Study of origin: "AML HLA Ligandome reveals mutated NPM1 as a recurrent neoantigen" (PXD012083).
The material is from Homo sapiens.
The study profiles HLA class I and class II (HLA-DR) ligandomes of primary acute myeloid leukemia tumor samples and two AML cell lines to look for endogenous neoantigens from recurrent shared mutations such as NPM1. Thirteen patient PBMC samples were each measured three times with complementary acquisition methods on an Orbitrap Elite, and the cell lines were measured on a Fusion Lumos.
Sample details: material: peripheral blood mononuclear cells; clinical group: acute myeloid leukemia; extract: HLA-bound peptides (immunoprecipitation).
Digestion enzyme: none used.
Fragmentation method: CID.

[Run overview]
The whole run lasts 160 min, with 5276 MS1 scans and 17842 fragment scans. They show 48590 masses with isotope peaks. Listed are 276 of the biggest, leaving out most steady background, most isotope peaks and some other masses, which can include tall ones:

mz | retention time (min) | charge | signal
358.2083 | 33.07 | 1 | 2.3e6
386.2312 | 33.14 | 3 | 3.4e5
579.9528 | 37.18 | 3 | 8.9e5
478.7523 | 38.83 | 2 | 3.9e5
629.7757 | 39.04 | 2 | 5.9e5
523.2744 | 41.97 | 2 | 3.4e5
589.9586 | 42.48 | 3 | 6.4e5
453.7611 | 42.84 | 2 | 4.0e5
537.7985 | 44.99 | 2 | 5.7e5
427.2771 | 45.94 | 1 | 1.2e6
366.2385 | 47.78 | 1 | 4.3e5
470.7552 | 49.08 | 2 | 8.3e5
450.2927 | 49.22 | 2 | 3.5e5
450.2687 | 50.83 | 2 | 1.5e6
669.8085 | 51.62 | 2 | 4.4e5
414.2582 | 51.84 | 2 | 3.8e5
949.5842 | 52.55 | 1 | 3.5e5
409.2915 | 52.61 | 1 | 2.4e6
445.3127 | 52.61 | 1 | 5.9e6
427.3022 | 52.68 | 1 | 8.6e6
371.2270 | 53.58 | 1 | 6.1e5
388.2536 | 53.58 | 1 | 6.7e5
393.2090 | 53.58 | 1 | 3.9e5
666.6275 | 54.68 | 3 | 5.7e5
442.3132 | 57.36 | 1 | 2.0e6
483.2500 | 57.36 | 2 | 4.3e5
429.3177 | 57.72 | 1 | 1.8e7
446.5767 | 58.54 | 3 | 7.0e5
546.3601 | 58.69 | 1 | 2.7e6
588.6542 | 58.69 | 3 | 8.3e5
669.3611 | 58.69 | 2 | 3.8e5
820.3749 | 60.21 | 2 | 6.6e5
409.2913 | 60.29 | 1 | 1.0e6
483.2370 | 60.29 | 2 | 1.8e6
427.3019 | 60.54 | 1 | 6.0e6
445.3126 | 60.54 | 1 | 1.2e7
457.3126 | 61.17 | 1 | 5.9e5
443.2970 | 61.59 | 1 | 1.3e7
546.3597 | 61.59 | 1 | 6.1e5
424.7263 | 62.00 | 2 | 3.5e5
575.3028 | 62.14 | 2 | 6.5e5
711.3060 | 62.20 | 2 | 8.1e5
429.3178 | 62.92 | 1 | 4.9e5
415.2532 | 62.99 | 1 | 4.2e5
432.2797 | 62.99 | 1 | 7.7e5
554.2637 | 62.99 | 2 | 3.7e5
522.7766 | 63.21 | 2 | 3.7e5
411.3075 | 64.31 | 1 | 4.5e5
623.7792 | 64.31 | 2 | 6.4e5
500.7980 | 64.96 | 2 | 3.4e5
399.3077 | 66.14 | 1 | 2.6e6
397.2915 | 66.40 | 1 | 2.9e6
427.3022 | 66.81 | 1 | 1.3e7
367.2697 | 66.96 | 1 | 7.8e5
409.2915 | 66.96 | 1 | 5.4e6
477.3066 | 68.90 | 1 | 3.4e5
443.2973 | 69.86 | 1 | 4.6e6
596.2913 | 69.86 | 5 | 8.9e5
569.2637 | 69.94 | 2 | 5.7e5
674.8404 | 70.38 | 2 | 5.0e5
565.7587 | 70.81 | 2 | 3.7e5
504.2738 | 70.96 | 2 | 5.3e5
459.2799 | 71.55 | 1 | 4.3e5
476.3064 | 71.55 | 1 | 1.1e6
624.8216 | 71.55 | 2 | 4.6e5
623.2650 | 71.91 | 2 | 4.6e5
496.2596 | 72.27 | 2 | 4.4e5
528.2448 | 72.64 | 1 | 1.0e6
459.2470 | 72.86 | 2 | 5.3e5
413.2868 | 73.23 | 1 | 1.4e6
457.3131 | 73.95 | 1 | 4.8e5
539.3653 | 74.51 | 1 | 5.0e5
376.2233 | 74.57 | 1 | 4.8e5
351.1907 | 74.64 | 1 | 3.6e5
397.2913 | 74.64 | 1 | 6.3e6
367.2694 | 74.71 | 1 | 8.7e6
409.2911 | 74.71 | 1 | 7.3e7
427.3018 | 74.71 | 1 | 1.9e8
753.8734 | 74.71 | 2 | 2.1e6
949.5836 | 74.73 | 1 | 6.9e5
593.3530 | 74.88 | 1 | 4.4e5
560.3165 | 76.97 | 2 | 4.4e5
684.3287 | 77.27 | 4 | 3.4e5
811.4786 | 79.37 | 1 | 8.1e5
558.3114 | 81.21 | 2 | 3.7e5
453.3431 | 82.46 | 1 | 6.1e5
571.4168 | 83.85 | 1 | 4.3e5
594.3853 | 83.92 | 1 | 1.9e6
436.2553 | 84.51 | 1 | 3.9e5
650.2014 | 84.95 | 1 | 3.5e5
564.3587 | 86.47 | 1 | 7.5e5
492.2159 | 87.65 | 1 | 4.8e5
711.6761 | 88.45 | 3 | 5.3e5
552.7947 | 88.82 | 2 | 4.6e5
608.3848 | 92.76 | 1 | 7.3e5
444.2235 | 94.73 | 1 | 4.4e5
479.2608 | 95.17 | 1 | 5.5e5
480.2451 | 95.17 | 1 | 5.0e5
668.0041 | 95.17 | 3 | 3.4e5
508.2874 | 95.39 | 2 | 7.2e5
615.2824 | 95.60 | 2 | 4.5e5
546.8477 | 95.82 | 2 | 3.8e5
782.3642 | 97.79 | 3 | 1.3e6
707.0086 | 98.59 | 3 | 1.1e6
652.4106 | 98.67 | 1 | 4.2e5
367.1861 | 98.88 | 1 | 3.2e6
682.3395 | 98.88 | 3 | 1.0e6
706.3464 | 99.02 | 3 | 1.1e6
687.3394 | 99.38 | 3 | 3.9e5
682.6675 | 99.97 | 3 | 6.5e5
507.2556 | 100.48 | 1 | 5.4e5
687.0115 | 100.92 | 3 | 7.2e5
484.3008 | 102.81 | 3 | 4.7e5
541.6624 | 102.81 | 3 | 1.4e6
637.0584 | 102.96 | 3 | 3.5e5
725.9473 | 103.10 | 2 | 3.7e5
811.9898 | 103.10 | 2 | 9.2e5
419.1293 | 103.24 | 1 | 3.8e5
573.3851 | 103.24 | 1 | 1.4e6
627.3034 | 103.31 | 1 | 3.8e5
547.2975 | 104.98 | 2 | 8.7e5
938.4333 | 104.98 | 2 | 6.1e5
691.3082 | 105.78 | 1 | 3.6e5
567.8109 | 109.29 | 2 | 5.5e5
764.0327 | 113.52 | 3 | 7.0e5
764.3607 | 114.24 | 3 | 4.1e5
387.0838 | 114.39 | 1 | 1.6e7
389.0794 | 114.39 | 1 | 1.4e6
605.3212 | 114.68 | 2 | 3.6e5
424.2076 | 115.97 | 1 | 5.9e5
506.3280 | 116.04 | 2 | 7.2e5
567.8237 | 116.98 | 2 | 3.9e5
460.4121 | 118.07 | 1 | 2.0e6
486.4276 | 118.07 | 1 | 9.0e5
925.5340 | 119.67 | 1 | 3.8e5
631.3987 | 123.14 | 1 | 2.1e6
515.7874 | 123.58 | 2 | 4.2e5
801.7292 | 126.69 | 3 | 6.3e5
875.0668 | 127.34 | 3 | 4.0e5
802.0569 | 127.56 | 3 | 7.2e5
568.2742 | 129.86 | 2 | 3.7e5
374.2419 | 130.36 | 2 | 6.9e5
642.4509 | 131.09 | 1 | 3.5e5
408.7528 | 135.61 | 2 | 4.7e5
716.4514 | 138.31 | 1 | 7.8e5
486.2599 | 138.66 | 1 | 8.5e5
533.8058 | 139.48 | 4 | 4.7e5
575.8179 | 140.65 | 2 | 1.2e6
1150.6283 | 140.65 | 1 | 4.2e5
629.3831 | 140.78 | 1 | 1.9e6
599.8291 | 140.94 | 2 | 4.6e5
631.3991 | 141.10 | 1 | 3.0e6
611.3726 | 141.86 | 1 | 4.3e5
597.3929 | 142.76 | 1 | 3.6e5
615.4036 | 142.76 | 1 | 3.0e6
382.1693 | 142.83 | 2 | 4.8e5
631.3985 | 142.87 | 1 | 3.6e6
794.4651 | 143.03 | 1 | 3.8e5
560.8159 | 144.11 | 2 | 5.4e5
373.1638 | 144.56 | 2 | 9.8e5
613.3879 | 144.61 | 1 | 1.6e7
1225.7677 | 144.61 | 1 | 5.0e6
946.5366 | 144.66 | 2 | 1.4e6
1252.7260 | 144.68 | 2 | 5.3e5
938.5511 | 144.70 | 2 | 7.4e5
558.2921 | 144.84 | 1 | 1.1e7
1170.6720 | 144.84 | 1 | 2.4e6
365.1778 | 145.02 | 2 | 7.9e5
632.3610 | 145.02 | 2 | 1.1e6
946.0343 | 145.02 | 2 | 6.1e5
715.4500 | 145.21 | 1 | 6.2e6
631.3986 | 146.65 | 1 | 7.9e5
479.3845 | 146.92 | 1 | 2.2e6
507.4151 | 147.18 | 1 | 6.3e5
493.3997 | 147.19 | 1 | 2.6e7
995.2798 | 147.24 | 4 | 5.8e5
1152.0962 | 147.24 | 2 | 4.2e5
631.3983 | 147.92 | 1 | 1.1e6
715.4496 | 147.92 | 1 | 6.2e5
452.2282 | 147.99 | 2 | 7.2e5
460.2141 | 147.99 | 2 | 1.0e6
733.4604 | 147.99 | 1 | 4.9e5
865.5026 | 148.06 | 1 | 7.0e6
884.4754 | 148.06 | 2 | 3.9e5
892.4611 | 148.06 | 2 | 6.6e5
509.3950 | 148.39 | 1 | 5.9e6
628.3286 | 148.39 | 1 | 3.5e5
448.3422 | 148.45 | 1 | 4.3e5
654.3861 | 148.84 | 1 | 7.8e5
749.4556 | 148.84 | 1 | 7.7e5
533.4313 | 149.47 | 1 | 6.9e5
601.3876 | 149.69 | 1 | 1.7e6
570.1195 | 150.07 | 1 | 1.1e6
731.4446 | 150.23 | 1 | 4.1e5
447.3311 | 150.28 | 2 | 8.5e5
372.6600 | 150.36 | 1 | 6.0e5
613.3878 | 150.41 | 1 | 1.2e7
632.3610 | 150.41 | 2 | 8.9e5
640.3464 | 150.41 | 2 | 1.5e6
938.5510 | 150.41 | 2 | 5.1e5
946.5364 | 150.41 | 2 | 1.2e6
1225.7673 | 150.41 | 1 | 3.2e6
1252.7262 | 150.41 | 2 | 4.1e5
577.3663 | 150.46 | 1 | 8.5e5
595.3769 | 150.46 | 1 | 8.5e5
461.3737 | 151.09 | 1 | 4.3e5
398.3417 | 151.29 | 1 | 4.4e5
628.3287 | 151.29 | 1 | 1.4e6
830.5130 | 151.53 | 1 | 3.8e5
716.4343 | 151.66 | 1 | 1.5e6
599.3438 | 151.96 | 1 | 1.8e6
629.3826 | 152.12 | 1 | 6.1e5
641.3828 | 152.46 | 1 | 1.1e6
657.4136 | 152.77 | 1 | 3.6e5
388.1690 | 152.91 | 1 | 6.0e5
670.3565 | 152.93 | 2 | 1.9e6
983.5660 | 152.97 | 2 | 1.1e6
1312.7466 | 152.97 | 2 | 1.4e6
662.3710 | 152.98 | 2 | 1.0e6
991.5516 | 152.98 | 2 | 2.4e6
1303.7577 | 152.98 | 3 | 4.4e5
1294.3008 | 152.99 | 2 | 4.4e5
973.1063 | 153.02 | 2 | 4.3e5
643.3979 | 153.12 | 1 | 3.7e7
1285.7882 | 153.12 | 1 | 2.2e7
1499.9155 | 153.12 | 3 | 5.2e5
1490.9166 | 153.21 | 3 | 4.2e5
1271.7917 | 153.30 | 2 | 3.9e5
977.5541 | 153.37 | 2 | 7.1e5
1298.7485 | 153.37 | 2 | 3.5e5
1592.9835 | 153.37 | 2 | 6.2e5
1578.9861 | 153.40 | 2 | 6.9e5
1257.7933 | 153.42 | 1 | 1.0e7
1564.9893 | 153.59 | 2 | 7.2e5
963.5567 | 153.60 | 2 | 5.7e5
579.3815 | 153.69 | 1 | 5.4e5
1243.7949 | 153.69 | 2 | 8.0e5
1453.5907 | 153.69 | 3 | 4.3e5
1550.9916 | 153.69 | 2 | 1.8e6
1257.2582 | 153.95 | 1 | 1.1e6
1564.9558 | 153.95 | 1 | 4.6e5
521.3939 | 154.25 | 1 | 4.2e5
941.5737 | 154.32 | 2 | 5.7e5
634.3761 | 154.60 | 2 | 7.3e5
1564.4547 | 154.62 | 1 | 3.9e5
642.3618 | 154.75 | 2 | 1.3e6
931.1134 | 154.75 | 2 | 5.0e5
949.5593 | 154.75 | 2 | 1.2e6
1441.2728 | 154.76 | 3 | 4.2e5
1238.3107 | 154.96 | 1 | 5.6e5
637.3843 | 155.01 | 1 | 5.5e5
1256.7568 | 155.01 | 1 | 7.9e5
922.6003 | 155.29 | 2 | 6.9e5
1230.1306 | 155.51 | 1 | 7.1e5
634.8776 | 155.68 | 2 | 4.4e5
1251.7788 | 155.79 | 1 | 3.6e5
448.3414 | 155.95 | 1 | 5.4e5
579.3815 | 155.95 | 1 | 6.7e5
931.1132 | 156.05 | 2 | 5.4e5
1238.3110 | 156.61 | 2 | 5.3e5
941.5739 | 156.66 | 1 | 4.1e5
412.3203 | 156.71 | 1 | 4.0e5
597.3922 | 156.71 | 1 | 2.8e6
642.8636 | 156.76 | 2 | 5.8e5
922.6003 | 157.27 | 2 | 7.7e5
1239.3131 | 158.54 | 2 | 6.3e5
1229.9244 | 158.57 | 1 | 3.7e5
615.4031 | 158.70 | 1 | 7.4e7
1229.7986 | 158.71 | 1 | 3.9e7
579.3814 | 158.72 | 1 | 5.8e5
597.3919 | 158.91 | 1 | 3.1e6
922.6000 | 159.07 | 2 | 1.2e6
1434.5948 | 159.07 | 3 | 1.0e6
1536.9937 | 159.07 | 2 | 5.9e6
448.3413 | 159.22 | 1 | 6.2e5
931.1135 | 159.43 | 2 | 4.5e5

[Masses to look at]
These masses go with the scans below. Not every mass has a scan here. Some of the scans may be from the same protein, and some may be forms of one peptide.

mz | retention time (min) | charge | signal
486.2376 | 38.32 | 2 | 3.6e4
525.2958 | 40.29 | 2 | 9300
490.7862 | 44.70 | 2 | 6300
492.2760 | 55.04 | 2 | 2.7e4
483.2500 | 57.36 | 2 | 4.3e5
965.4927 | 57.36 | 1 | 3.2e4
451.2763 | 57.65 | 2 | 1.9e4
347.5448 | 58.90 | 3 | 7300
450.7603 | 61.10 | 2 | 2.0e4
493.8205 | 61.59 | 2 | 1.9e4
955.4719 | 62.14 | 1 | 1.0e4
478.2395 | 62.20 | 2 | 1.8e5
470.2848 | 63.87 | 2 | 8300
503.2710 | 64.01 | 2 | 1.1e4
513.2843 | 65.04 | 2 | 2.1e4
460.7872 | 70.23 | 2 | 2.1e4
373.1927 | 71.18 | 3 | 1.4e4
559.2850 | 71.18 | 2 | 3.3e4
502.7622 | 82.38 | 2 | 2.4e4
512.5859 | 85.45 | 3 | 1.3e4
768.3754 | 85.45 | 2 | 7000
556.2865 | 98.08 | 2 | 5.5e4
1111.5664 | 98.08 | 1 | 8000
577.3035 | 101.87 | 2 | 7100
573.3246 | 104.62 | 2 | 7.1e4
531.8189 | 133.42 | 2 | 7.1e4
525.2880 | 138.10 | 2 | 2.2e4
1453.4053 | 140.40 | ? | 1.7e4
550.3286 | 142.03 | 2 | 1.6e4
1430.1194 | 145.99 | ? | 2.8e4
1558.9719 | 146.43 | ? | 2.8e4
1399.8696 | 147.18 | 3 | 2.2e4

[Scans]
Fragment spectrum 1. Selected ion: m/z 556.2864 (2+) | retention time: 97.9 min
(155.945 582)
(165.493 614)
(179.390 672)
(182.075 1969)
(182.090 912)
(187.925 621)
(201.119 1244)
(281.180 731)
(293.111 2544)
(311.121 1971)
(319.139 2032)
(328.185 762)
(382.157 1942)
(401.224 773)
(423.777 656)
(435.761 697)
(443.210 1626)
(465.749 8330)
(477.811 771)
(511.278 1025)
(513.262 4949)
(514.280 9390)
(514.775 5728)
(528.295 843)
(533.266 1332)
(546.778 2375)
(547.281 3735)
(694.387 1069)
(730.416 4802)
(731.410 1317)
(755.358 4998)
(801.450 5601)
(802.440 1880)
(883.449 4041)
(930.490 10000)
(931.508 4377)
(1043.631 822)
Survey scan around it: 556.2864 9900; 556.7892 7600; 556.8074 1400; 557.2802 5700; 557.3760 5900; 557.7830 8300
Peak annotations: 311.121 (y2 +EY); 382.157 (y3 +A); 755.358 (y6 +PYI); 883.449 (y7 +K); 730.416 (b6); 801.450 (b7 +A); 401.224 (b7^2+); 930.490 (b8 +E); 465.749 (b8^2+); 293.111 (y2-H2O); 547.281 (p-H2O^2+)
Assignment: DIKPYIAEY (99%)
Source protein: tRNA (adenine(37)-N6)-methyltransferase (TRMO, Q9BU70)

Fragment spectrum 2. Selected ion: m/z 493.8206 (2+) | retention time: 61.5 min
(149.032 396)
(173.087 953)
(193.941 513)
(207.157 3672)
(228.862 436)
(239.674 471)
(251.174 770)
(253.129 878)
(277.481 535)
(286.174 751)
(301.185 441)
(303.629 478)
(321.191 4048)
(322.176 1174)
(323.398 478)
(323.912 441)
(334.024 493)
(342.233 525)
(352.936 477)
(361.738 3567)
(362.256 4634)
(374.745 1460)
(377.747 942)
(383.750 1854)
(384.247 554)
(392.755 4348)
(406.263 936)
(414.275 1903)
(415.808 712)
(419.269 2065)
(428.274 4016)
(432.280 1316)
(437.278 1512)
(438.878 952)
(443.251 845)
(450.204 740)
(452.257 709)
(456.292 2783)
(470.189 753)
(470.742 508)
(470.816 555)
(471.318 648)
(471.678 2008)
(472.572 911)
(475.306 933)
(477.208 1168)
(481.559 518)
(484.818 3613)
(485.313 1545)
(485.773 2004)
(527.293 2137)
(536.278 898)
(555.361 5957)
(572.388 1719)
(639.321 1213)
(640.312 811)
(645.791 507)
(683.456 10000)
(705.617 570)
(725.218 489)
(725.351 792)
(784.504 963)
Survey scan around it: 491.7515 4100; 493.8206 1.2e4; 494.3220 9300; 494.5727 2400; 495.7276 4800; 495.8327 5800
Peak annotations: 432.280 (y4); 456.292 (b4); 555.361 (b5 +V); 683.456 (b6 +K); 342.233 (b6^2+); 784.504 (b7 +T); 392.755 (b7^2+); 428.274 (b8^2+ +A); 286.174 (y3-H2O); 414.275 (y4-H2O); 383.750 (b7-H2O^2+); 419.269 (b8-H2O^2+); 484.818 (p-H2O^2+); 485.313 (p-NH3^2+); 301.185 (internal KTA)
Assignment: SRLVVKTAL (95%)
Source protein: FH1/FH2 domain-containing protein 1 (FHOD1, Q9Y613)

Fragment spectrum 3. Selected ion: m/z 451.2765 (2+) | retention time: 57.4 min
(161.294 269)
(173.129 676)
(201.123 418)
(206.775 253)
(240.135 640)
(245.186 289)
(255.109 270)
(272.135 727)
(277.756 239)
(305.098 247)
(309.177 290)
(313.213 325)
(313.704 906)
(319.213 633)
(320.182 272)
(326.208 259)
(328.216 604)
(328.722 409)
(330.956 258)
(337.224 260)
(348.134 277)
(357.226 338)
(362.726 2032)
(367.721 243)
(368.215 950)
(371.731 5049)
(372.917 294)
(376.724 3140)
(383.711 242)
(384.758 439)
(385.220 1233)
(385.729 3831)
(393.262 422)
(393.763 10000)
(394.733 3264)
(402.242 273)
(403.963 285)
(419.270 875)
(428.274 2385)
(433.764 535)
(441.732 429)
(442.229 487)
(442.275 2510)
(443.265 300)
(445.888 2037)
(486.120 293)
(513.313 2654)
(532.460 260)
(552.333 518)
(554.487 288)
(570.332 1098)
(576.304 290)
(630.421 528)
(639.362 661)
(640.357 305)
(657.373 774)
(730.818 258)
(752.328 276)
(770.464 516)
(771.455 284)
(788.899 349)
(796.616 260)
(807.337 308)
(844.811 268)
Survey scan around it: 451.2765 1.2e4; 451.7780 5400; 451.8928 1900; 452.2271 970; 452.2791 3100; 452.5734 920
Peak annotations: 245.186 (y2 +LL); 630.421 (y6); 393.763 (y7^2+ +R); 272.135 (b2 +DR); 385.220 (b3 +I); 513.313 (b4 +K); 570.332 (b5 +G); 657.373 (b6 +S); 385.729 (b7^2+ +L); 384.758 (y7-H2O^2+); 255.109 (b2-NH3); 552.333 (b5-H2O); 639.362 (b6-H2O); 320.182 (b6-H2O^2+); 376.724 (b7-H2O^2+); 357.226 (a3); 442.275 (p-H2O^2+); 173.129 (internal SL-CO); 201.123 (internal SL)
Assignment: DRIKGSLL (99%)
Source protein: Protein YIPF2 (YIPF2, Q9BWQ6) (or a close relative)

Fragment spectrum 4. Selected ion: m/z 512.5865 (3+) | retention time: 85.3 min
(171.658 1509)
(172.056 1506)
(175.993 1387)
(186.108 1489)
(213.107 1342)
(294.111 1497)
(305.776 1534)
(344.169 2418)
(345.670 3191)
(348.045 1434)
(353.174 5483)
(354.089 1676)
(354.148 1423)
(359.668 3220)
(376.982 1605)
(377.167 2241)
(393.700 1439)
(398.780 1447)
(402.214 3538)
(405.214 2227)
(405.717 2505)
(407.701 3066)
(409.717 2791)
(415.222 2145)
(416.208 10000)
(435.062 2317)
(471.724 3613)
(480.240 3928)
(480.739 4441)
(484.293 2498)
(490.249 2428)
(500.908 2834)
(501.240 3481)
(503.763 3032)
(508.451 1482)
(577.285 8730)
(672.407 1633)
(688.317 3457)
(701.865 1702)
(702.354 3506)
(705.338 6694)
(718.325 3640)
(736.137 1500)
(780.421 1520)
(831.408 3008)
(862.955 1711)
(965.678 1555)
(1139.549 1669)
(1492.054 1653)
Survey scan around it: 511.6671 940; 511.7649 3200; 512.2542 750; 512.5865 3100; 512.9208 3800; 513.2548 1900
Peak annotations: 377.167 (y3 +KDD); 490.249 (y4 +L); 577.285 (y5 +S); 705.338 (y6 +Q); 353.174 (y6^2+); 409.717 (y7^2+ +I); 718.325 (b6); 359.668 (b6^2+); 831.408 (b7 +I); 416.208 (b7^2+); 480.240 (b8^2+ +Q); 701.865 (b12^2+); 688.317 (y6-NH3); 344.169 (y6-H2O^2+); 702.354 (y12-NH3^2+); 407.701 (b7-NH3^2+); 471.724 (b8-NH3^2+); 480.739 (b8^2+ 13C)
Assignment: DQRNGFIQSLKDD (99%)
Source protein: Immunoglobulin G-binding protein A (spa, P38507, Staphylococcus aureus), a common contaminant

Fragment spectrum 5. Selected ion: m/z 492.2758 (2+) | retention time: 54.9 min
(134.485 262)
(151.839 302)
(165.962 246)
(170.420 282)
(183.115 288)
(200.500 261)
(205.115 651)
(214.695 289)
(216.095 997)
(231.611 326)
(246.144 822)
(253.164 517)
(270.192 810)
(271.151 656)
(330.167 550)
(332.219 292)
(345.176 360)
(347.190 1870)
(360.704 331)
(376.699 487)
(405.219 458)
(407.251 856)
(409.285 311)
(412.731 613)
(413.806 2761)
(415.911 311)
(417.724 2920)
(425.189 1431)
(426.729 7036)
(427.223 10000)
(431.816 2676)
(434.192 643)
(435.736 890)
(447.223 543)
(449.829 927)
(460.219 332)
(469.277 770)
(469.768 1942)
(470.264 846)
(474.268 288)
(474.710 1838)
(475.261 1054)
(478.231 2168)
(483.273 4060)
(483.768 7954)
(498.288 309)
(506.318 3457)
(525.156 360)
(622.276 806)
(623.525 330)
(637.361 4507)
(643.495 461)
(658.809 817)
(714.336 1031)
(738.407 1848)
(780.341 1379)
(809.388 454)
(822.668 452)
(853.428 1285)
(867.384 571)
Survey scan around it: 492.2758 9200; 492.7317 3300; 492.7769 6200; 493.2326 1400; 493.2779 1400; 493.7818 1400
Peak annotations: 246.144 (y2 +NL); 347.190 (y3 +T); 478.231 (y4 +M); 435.736 (y7^2+ +RHV); 270.192 (b2 +LR); 407.251 (b3 +H); 506.318 (b4 +V); 637.361 (b5 +M); 738.407 (b6 +T); 426.729 (b7^2+ +N); 330.167 (y3-NH3); 460.219 (y4-H2O); 853.428 (y7-NH3); 427.223 (y7-NH3^2+); 253.164 (b2-NH3); 360.704 (b6-H2O^2+); 417.724 (b7-H2O^2+); 483.273 (p-H2O^2+); 483.768 (p-NH3^2+)
Assignment: LRHVMTNL (99%)
Source protein: Calmodulin-1 (CALM1, P0DP23)

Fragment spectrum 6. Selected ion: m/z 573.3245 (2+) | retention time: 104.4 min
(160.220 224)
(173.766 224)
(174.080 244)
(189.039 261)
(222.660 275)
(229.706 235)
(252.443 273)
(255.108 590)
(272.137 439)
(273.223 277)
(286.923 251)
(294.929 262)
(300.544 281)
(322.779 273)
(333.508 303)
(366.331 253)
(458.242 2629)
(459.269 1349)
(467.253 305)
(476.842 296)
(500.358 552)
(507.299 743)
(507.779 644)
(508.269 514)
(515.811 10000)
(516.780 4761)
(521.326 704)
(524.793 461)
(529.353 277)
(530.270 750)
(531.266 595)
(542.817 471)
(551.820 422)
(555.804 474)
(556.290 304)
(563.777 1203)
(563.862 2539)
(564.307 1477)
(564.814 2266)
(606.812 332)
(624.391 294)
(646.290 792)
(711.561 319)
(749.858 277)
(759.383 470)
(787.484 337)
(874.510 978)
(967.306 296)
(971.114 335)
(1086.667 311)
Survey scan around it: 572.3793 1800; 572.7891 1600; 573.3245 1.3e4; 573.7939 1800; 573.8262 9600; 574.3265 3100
Peak annotations: 500.358 (y4); 787.484 (y6 +TW); 874.510 (y7 +S); 515.811 (y8^2+ +R); 272.137 (b2 +DR); 646.290 (b5 +STW); 759.383 (b6 +I); 458.242 (b7^2+ +R); 507.779 (b8^2+ +V); 507.299 (y8-NH3^2+); 255.108 (b2-NH3); 564.814 (p-NH3^2+); 531.266 (internal RSTW)
Assignment: DRSTWIRVI (99%)
Source protein: Rho guanine nucleotide exchange factor 2 (ARHGEF2, Q92974)

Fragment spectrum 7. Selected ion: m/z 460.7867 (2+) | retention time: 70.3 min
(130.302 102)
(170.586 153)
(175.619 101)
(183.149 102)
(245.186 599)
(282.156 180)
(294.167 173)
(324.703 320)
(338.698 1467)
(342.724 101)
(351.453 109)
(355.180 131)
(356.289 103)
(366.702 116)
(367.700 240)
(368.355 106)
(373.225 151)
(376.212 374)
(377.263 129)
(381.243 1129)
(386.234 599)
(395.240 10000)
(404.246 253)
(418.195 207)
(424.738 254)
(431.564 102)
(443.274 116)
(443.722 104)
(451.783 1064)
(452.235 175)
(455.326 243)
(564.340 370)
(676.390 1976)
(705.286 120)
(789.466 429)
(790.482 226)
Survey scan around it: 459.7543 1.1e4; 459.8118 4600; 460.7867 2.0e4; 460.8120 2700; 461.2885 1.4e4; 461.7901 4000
Peak annotations: 245.186 (y2 +LL); 455.326 (y4 +PL); 294.167 (b2 +HR); 282.156 (b5^2+ +TAP); 676.390 (b6 +L); 338.698 (b6^2+); 789.466 (b7 +L); 395.240 (b7^2+); 386.234 (b7-H2O^2+); 451.783 (p-H2O^2+)
Assignment: HRTAPLLL (95%)
Source protein: Nuclear pore complex protein Nup160 (NUP160, Q12769)

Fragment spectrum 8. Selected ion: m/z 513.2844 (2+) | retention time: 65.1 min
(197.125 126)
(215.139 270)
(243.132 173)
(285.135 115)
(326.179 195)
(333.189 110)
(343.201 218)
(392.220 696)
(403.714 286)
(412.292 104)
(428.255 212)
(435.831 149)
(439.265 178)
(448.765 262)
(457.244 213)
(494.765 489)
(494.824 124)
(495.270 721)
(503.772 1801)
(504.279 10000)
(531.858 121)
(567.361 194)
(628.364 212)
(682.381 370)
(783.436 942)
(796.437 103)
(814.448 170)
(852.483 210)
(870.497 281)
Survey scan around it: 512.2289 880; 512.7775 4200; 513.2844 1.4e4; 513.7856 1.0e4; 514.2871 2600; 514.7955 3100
Peak annotations: 326.179 (y3 +GLH); 439.265 (y4 +L); 567.361 (y5 +K); 682.381 (y6 +D); 783.436 (y7 +T); 392.220 (y7^2+); 448.765 (y8^2+ +I); 243.132 (b2 +EI); 870.497 (b8); 333.189 (y6-NH3^2+); 852.483 (b8-H2O); 215.139 (a2); 504.279 (p-H2O^2+); 412.292 (internal KLGL)
Assignment: EITDKLGLH (99%)
Source protein: ADP-ribosylation factor 1 (ARF1, P84077) (or a close relative)

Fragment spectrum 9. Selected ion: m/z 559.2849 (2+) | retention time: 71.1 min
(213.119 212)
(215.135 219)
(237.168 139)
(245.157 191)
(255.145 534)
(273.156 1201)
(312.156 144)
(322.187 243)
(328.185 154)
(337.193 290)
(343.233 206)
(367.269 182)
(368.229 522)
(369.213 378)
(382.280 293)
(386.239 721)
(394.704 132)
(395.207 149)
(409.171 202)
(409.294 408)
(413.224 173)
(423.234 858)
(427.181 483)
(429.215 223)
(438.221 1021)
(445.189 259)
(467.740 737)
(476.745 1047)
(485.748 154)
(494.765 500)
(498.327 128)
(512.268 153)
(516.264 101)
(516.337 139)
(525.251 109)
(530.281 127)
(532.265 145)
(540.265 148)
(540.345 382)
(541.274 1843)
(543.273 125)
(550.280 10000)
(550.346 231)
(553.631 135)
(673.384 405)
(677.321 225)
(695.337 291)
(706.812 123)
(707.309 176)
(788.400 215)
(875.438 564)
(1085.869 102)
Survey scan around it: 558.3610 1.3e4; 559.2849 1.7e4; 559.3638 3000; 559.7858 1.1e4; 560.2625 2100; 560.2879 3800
Peak annotations: 322.187 (y2 +RF); 423.234 (y3 +T); 673.384 (y5 +IH); 337.193 (y5^2+); 788.400 (y6 +D); 394.704 (y6^2+); 875.438 (y7 +S); 438.221 (y7^2+); 494.765 (y8^2+ +L); 445.189 (b4); 695.337 (b6 +IH); 476.745 (b8^2+ +TR); 543.273 (y4-NH3); 328.185 (y5-H2O^2+); 429.215 (y7-H2O^2+); 312.156 (b3-H2O); 427.181 (b4-H2O); 540.265 (b5-H2O); 677.321 (b6-H2O); 467.740 (b8-H2O^2+); 215.135 (a2); 550.280 (p-H2O^2+)
Assignment: ELSDIHTRF (99%)
Source protein: Rho guanine nucleotide exchange factor 2 (ARHGEF2, Q92974)

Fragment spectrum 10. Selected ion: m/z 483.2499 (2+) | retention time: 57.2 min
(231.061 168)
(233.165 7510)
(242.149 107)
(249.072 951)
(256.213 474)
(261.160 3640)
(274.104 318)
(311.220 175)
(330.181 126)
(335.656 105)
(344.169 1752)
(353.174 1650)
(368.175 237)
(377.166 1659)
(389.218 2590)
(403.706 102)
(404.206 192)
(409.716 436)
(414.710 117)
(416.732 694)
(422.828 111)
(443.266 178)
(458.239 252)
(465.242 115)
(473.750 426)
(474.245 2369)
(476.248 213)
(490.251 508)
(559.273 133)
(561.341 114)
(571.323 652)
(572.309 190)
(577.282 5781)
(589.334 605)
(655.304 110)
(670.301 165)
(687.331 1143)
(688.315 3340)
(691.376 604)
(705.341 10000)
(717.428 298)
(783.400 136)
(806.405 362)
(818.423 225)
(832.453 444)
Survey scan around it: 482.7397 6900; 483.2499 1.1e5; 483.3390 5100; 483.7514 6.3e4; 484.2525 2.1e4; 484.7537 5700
Compared with scan 4, this peptide measures about 570.25 Da lighter. Recurring here: that scan's y3, y4, y5, y6, y6^2+ and y7^2+. Moved by the same mass, divided by the ion's charge: that scan's b7 to 261.160 (b2 here), b12^2+ to 416.732 (b7^2+ here).
Peak annotations: 249.072 (y2 +DD); 377.166 (y3 +K); 490.251 (y4 +L); 577.282 (y5 +S); 705.341 (y6 +Q); 353.174 (y6^2+); 818.423 (y7 +I); 409.716 (y7^2+); 261.160 (b2 +FI); 389.218 (b3 +Q); 476.248 (b4 +S); 589.334 (b5 +L); 717.428 (b6 +K); 832.453 (b7 +D); 416.732 (b7^2+); 231.061 (y2-H2O); 559.273 (y5-H2O); 687.331 (y6-H2O); 688.315 (y6-NH3); 344.169 (y6-H2O^2+); 458.239 (b4-H2O); 571.323 (b5-H2O); 572.309 (b5-NH3); 233.165 (a2); 561.341 (a5); 474.245 (p-H2O^2+); 242.149 (internal IQ)
Assignment: FIQSLKDD (99%)
Source protein: Immunoglobulin G-binding protein A (spa, P38507, Staphylococcus aureus), a common contaminant

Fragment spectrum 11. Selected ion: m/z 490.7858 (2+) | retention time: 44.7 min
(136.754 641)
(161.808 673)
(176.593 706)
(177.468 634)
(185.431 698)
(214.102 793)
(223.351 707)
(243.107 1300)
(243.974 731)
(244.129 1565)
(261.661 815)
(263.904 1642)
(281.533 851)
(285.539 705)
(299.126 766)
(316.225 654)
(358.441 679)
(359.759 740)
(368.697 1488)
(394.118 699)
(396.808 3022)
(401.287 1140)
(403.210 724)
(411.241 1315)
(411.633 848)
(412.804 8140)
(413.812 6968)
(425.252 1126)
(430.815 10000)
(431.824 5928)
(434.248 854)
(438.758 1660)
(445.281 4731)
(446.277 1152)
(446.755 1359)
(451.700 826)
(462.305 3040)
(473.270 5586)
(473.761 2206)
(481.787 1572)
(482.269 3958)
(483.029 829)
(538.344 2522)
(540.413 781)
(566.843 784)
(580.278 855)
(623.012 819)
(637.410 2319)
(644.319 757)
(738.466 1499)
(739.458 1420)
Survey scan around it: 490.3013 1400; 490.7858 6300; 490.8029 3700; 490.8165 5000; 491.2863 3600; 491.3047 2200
Peak annotations: 401.287 (y3 +RLL); 538.344 (y4 +H); 637.410 (y5 +V); 738.466 (y6 +T); 243.107 (b2 +NQ); 580.278 (b5 +TVH); 368.697 (b6^2+ +R); 425.252 (y7-NH3^2+); 481.787 (p-H2O^2+); 482.269 (p-NH3^2+)
Assignment: NQTVHRLL (98%)
Source protein: Nuclear pore complex protein Nup160 (NUP160, Q12769)

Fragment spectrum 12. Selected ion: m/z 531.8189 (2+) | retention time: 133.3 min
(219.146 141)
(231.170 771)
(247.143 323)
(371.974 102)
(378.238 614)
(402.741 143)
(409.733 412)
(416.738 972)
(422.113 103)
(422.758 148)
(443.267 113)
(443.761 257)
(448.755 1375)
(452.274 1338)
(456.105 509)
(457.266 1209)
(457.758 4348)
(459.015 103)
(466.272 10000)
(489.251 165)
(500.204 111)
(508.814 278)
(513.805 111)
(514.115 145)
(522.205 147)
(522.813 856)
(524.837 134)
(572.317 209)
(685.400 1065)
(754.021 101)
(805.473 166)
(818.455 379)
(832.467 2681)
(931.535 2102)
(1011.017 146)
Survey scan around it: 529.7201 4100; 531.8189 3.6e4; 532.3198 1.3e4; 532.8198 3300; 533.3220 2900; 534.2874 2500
Peak annotations: 231.170 (y2 +VI); 378.238 (y3 +F); 572.317 (b5); 685.400 (b6 +I); 832.467 (b7 +F); 416.738 (b7^2+); 931.535 (b8 +V); 466.272 (b8^2+); 457.266 (b8-H2O^2+); 457.758 (b8-NH3^2+); 522.813 (p-H2O^2+); 247.143 (internal FV)
Assignment: TRLSNIFVI (45%) or TRISNIFVI (45%)
The I/L forms fit the peaks equally well.
Source protein: Small ribosomal subunit protein eS4, Y isoform 1 (RPS4Y1, P22090) (or a close relative)

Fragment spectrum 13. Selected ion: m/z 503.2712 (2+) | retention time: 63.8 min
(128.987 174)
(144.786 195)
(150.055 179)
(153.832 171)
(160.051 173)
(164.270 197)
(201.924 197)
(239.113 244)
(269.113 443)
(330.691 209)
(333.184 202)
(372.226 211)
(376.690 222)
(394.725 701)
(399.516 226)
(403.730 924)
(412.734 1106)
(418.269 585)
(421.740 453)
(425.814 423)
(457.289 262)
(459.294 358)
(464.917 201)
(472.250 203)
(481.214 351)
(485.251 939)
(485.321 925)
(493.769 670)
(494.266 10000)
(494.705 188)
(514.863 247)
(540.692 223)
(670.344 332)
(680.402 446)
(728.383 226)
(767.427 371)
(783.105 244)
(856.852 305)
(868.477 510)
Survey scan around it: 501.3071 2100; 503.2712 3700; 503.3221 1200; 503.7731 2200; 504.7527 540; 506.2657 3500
Peak annotations: 269.113 (y2 +SY); 767.427 (y7); 868.477 (y8 +T); 239.113 (b2 +HT); 680.402 (b6); 412.734 (b8^2+ +GS); 403.730 (b8-H2O^2+); 494.266 (p-H2O^2+)
Assignment: HTKLSLGSY (98%)
Source protein: LIM domain-containing protein 2 (LIMD2, Q9BT23)

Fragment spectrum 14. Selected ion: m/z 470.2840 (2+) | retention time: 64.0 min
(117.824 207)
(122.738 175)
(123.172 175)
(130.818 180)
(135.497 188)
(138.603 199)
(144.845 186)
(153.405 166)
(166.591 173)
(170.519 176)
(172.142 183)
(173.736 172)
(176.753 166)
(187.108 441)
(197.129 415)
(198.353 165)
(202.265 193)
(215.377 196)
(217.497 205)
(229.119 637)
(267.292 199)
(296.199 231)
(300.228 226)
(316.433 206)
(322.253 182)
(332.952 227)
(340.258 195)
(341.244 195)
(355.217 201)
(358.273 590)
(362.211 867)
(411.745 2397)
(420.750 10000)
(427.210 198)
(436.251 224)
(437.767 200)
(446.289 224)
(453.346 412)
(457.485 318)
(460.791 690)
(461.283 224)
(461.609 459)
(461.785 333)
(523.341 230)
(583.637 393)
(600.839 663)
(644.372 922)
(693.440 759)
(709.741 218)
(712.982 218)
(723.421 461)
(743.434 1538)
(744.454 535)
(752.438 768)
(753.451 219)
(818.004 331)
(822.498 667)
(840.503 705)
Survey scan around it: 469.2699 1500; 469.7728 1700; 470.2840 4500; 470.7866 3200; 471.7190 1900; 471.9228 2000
Peak annotations: 644.372 (y6); 743.434 (y7 +V); 840.503 (y8 +P); 420.750 (y8^2+); 197.129 (b2 +VP); 296.199 (b3 +V); 523.341 (b5 +AR); 693.440 (b7 +VA); 822.498 (b8 +E); 411.745 (b8^2+); 229.119 (y2-H2O); 461.283 (p-H2O^2+)
Assignment: VPVARVAEV (99%)
Source protein: Nicotinate-nucleotide pyrophosphorylase [carboxylating] (QPRT, Q15274)

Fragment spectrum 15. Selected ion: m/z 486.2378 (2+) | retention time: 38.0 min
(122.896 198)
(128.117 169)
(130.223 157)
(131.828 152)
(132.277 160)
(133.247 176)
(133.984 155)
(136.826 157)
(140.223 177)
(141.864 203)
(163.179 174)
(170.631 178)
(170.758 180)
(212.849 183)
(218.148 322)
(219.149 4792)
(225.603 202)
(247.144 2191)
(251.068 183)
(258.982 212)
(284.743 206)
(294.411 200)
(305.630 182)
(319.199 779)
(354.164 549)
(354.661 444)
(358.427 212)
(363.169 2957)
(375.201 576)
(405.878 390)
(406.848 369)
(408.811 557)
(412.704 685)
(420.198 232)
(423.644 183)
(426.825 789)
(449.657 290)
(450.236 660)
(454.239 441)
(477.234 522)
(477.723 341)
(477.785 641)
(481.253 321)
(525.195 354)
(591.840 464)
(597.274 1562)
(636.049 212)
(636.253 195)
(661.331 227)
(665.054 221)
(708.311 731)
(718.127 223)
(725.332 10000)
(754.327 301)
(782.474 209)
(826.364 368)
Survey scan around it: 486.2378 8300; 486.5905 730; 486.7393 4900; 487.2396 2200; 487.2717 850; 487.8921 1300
Peak annotations: 218.148 (y2 +AK); 319.199 (y3 +T); 450.236 (y4 +M); 597.274 (y5 +M(+15.99)); 725.332 (y6 +Q); 363.169 (y6^2+); 412.704 (y7^2+ +V); 247.144 (b2 +FV); 375.201 (b3 +Q); 754.327 (b6 +M(+15.99)MT); 661.331 (y6-CH4SO); 708.311 (y6-NH3); 354.164 (y6-H2O^2+); 354.661 (y6-NH3^2+); 636.253 (b5-NH3); 219.149 (a2); 454.239 (p-CH4SO^2+); 477.234 (p-H2O^2+); 477.723 (p-NH3^2+)
Assignment: FVQM(+15.99)MTAK (95%)
Source protein: Calmodulin-1 (CALM1, P0DP23)

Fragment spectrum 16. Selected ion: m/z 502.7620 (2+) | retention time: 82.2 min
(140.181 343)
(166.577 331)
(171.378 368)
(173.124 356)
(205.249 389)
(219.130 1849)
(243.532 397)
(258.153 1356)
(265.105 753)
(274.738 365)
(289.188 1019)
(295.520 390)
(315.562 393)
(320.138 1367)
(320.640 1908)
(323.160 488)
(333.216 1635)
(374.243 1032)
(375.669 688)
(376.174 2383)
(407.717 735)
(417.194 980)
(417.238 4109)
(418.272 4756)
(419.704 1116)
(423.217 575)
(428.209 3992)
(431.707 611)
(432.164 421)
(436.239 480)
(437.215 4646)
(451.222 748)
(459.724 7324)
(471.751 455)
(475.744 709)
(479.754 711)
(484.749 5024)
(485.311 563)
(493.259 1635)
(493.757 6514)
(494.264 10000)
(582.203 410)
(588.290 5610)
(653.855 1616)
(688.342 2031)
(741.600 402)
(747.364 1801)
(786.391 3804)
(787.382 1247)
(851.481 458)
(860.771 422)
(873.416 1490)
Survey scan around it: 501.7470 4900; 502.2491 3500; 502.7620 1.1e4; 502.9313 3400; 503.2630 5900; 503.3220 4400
Peak annotations: 219.130 (y2 +SL); 417.238 (y4 +PT); 747.364 (y7 +WGS); 258.153 (b2 +TR); 588.290 (b5 +WGS); 786.391 (b7 +PT); 873.416 (b8 +S); 437.215 (b8^2+); 428.209 (b8-H2O^2+); 493.757 (p-H2O^2+)
Assignment: TRWGSPTSL (90%)
Source protein: Neurobeachin-like protein 2 (NBEAL2, Q6ZNJ1)

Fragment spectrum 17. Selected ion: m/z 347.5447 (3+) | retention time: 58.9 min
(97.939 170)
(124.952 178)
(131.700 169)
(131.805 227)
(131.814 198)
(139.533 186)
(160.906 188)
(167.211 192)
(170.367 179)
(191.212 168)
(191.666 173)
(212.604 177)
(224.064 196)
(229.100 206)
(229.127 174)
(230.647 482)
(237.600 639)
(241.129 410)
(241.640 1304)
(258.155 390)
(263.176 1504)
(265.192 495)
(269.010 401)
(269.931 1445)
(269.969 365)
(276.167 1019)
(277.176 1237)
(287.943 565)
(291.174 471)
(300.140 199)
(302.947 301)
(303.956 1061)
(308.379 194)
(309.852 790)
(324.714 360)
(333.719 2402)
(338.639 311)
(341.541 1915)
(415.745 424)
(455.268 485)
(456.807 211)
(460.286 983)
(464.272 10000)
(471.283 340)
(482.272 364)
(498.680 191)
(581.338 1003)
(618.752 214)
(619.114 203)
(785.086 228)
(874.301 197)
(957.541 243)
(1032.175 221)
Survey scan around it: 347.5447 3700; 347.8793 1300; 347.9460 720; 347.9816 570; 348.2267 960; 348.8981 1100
Peak annotations: 460.286 (y4); 230.647 (y4^2+); 415.745 (y7^2+ +RDV); 464.272 (y8^2+ +P); 309.852 (y8^3+); 482.272 (b4); 241.640 (b4^2+); 581.338 (b5 +V); 291.174 (b5^2+); 229.127 (y2-NH3); 455.268 (y8-H2O^2+); 341.541 (p-H2O^3+); 258.155 (internal TR)
Assignment: LPRDVLTRA (99%)
Source protein: Abasic site processing protein HMCES (HMCES, Q96FZ2)

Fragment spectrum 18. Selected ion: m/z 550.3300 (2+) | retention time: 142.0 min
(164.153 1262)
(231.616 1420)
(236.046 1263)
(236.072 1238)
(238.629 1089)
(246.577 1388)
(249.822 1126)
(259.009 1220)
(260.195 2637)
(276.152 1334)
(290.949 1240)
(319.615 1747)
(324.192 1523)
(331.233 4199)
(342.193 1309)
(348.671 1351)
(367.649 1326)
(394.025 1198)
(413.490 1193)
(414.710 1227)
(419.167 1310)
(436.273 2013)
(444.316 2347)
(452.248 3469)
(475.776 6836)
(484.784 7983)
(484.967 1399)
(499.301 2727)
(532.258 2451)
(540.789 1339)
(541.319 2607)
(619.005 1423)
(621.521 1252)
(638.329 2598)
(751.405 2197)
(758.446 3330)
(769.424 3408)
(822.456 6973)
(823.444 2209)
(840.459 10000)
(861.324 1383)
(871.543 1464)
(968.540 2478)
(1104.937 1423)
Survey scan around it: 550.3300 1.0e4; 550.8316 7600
Peak annotations: 260.195 (y2 +KL); 331.233 (y3 +A); 444.316 (y4 +L); 758.446 (y6 +QW); 871.543 (y7 +I); 436.273 (y7^2+); 769.424 (b6); 840.459 (b7 +A); 968.540 (b8 +K); 484.784 (b8^2+); 324.192 (b3-H2O); 452.248 (b4-H2O); 638.329 (b5-H2O); 751.405 (b6-H2O); 822.456 (b7-H2O); 823.444 (b7-NH3); 475.776 (b8-H2O^2+); 541.319 (p-H2O^2+); 499.301 (internal WLAK)
Assignment: EVIQWLAKL (98%)
Source protein: Cyclin-I (CCNI, Q14094)

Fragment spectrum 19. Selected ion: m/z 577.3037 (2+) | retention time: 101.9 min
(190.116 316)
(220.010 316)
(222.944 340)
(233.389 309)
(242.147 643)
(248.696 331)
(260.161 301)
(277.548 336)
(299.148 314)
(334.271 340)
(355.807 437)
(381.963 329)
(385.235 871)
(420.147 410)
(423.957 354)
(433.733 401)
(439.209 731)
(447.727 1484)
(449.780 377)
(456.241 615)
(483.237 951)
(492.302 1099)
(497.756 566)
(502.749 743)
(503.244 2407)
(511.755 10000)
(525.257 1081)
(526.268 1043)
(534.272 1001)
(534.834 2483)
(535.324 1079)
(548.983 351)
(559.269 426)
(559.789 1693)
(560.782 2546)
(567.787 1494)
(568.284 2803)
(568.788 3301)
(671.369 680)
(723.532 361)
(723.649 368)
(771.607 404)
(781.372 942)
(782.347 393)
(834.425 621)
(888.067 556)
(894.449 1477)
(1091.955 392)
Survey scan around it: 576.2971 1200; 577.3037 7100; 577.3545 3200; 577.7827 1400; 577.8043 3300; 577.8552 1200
Peak annotations: 260.161 (y2 +QL); 671.369 (y6); 834.425 (y7 +Y); 483.237 (b3 +YRY); 781.372 (b6 +PSN); 894.449 (b7 +L); 447.727 (b7^2+); 511.755 (b8^2+ +Q); 439.209 (b7-NH3^2+); 502.749 (b8-H2O^2+); 503.244 (b8-NH3^2+); 568.788 (p-NH3^2+)
Assignment: YRYPSNLQL (99%)
Source protein: Telomerase protein component 1 (TEP1, Q99973)

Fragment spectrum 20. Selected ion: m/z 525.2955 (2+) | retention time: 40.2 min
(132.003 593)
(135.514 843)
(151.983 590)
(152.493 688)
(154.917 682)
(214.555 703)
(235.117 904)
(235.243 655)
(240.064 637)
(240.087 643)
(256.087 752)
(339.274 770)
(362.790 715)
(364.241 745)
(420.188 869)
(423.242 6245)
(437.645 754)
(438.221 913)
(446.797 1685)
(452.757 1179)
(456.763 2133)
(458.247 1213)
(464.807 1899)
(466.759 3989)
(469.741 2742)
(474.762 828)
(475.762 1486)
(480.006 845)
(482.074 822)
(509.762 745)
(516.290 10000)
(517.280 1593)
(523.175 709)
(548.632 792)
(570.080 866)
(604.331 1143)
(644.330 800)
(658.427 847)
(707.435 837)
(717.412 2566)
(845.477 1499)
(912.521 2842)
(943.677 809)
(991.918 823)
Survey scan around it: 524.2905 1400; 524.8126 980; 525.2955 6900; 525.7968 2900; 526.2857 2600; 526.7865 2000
Peak annotations: 912.521 (y9); 456.763 (y9^2+); 235.117 (b2 +HP); 604.331 (b6); 717.412 (b7 +I); 845.477 (b8 +Q); 423.242 (b8^2+); 466.759 (b9^2+ +S); 458.247 (b9-NH3^2+); 516.290 (p-H2O^2+)
Assignment: HPRGGVIQSV (90%)
Source protein: Protein ARK2N (ARK2N, Q96B23)

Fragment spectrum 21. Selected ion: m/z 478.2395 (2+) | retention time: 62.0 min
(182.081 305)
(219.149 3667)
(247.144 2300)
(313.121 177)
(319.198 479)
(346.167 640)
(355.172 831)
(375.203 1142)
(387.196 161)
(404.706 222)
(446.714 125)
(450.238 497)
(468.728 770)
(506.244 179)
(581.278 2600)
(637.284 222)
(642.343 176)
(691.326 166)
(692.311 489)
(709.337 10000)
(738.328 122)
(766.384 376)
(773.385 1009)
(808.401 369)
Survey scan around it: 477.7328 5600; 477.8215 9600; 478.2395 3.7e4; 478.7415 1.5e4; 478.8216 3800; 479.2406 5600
Relative to scan 15, this peptide measures about 16.00 Da lighter. The peaks in common include that scan's b2, b3, y3 and y4. Moved by the same mass, divided by the ion's charge: that scan's b6 to 738.328, y5 to 581.278, y6 to 709.337, y6^2+ to 355.172, y7^2+ to 404.706.
Peak annotations: 319.198 (y3 +TAK); 450.238 (y4 +M); 581.278 (y5 +M); 709.337 (y6 +Q); 355.172 (y6^2+); 808.401 (y7 +V); 404.706 (y7^2+); 247.144 (b2 +FV); 375.203 (b3 +Q); 506.244 (b4 +M); 637.284 (b5 +M); 738.328 (b6 +T); 691.326 (y6-H2O); 692.311 (y6-NH3); 346.167 (y6-H2O^2+); 219.149 (a2)
Assignment: FVQMMTAK (99%)
Source protein: Calmodulin-1 (CALM1, P0DP23)

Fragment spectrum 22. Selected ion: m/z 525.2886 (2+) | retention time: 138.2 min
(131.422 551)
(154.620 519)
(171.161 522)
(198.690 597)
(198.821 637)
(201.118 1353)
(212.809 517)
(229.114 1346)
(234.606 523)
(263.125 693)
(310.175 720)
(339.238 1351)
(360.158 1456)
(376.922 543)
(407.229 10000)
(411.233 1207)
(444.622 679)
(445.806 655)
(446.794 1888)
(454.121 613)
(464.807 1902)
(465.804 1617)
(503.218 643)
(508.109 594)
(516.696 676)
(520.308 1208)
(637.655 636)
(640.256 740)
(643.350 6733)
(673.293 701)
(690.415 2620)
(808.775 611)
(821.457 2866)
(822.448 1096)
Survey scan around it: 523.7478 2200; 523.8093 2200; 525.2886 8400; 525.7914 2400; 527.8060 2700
Peak annotations: 310.175 (y2 +KY); 407.229 (y3 +P); 520.308 (y4 +I); 690.415 (y6 +GL); 821.457 (y7 +M); 411.233 (y7^2+); 229.114 (b2 +DL); 360.158 (b3 +M); 643.350 (b6 +GLI); 339.238 (internal IPK)
Assignment: DLMGLIPKY (99%)
Source protein: E3 ubiquitin-protein ligase UBR5 (UBR5, O95071)

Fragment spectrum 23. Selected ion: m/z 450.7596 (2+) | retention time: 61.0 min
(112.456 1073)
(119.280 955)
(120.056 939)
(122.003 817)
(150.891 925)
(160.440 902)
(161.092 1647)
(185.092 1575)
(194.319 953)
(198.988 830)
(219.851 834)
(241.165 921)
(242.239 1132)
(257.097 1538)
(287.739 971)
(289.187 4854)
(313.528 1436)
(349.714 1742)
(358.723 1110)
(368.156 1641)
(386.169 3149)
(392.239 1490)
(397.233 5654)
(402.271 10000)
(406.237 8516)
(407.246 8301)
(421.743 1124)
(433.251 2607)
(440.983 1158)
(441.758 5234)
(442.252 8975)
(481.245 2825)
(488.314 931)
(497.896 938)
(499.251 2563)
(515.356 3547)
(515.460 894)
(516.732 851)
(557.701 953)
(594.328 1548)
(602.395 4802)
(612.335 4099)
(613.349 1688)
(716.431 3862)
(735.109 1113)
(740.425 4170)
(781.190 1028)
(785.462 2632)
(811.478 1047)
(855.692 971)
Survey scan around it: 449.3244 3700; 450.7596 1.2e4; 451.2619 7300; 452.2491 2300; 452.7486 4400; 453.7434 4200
Peak annotations: 161.092 (y2 +AA); 289.187 (y3 +K); 402.271 (y4 +L); 515.356 (y5 +I); 602.395 (y6 +S); 716.431 (y7 +N); 358.723 (y7^2+); 407.246 (y8^2+ +P); 185.092 (b2 +SP); 386.169 (b4 +NS); 499.251 (b5 +I); 612.335 (b6 +L); 740.425 (b7 +K); 811.478 (b8 +A); 406.237 (b8^2+); 349.714 (y7-H2O^2+); 368.156 (b4-H2O); 481.245 (b5-H2O); 594.328 (b6-H2O); 397.233 (b8-H2O^2+); 441.758 (p-H2O^2+); 442.252 (p-NH3^2+)
Assignment: SPNSILKAA (99%)
Source protein: Dual specificity protein kinase TTK (TTK, P33981)

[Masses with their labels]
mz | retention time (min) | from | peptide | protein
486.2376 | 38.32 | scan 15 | FVQM(+15.99)MTAK | CALM1
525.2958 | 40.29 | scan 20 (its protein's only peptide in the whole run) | HPRGGVIQSV | ARK2N (rests on one peptide)
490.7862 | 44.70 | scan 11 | NQTVHRLL | NUP160
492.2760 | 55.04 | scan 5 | LRHVMTNL | CALM1
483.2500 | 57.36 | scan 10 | FIQSLKDD | spa of Staphylococcus aureus, a contaminant
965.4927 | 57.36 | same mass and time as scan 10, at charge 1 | FIQSLKDD | spa of Staphylococcus aureus, a contaminant
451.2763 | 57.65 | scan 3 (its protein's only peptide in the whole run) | DRIKGSLL | YIPF2 (or a close relative) (rests on one peptide)
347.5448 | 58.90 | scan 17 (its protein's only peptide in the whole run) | LPRDVLTRA | HMCES (rests on one peptide)
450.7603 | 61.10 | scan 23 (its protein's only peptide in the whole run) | SPNSILKAA | TTK (rests on one peptide)
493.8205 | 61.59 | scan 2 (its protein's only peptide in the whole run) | SRLVVKTAL | FHOD1 (rests on one peptide)
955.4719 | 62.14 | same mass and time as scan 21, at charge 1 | FVQMMTAK | CALM1
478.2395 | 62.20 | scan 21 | FVQMMTAK | CALM1
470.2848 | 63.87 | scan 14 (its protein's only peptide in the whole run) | VPVARVAEV | QPRT (rests on one peptide)
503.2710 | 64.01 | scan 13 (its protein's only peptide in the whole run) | HTKLSLGSY | LIMD2 (rests on one peptide)
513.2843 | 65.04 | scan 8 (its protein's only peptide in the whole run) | EITDKLGLH | ARF1 (or a close relative) (rests on one peptide)
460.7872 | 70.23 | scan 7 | HRTAPLLL | NUP160
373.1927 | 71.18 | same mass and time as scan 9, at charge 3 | ELSDIHTRF | ARHGEF2
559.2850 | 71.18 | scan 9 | ELSDIHTRF | ARHGEF2
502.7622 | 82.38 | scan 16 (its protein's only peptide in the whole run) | TRWGSPTSL | NBEAL2 (rests on one peptide)
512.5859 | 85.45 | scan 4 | DQRNGFIQSLKDD | spa of Staphylococcus aureus, a contaminant
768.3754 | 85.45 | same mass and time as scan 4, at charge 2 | DQRNGFIQSLKDD | spa of Staphylococcus aureus, a contaminant
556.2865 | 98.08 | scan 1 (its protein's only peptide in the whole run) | DIKPYIAEY | TRMO (rests on one peptide)
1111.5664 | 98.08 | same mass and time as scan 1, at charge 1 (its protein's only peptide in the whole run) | DIKPYIAEY | TRMO (rests on one peptide)
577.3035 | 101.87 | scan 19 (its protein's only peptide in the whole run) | YRYPSNLQL | TEP1 (rests on one peptide)
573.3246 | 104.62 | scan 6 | DRSTWIRVI | ARHGEF2
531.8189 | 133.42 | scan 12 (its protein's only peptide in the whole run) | TRLSNIFVI (I or L uncertain) | RPS4Y1 (or a close relative) (rests on one peptide)
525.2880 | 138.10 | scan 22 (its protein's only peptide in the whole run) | DLMGLIPKY | UBR5 (rests on one peptide)
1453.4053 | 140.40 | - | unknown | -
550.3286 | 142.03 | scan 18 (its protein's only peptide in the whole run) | EVIQWLAKL | CCNI (rests on one peptide)
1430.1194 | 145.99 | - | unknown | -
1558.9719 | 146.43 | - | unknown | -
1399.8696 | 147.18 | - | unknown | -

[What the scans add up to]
- Scans 4 and 10: 2 peptides of Immunoglobulin G-binding protein A (spa, P38507, Staphylococcus aureus), a common contaminant. These scans cover residues 59-71 of its 508 residues.
- Scans 5, 15 and 21: 2 peptides of Calmodulin-1 (CALM1, P0DP23). These scans cover residues 106-113 and 142-149 of its 149 residues.
- Scans 6 and 9: 2 peptides of Rho guanine nucleotide exchange factor 2 (ARHGEF2, Q92974). These scans cover residues 285-293 and 558-566 of its 986 residues.
- Scans 7 and 11: 2 peptides of Nuclear pore complex protein Nup160 (NUP160, Q12769). These scans cover residues 158-165 and 764-771 of its 1436 residues.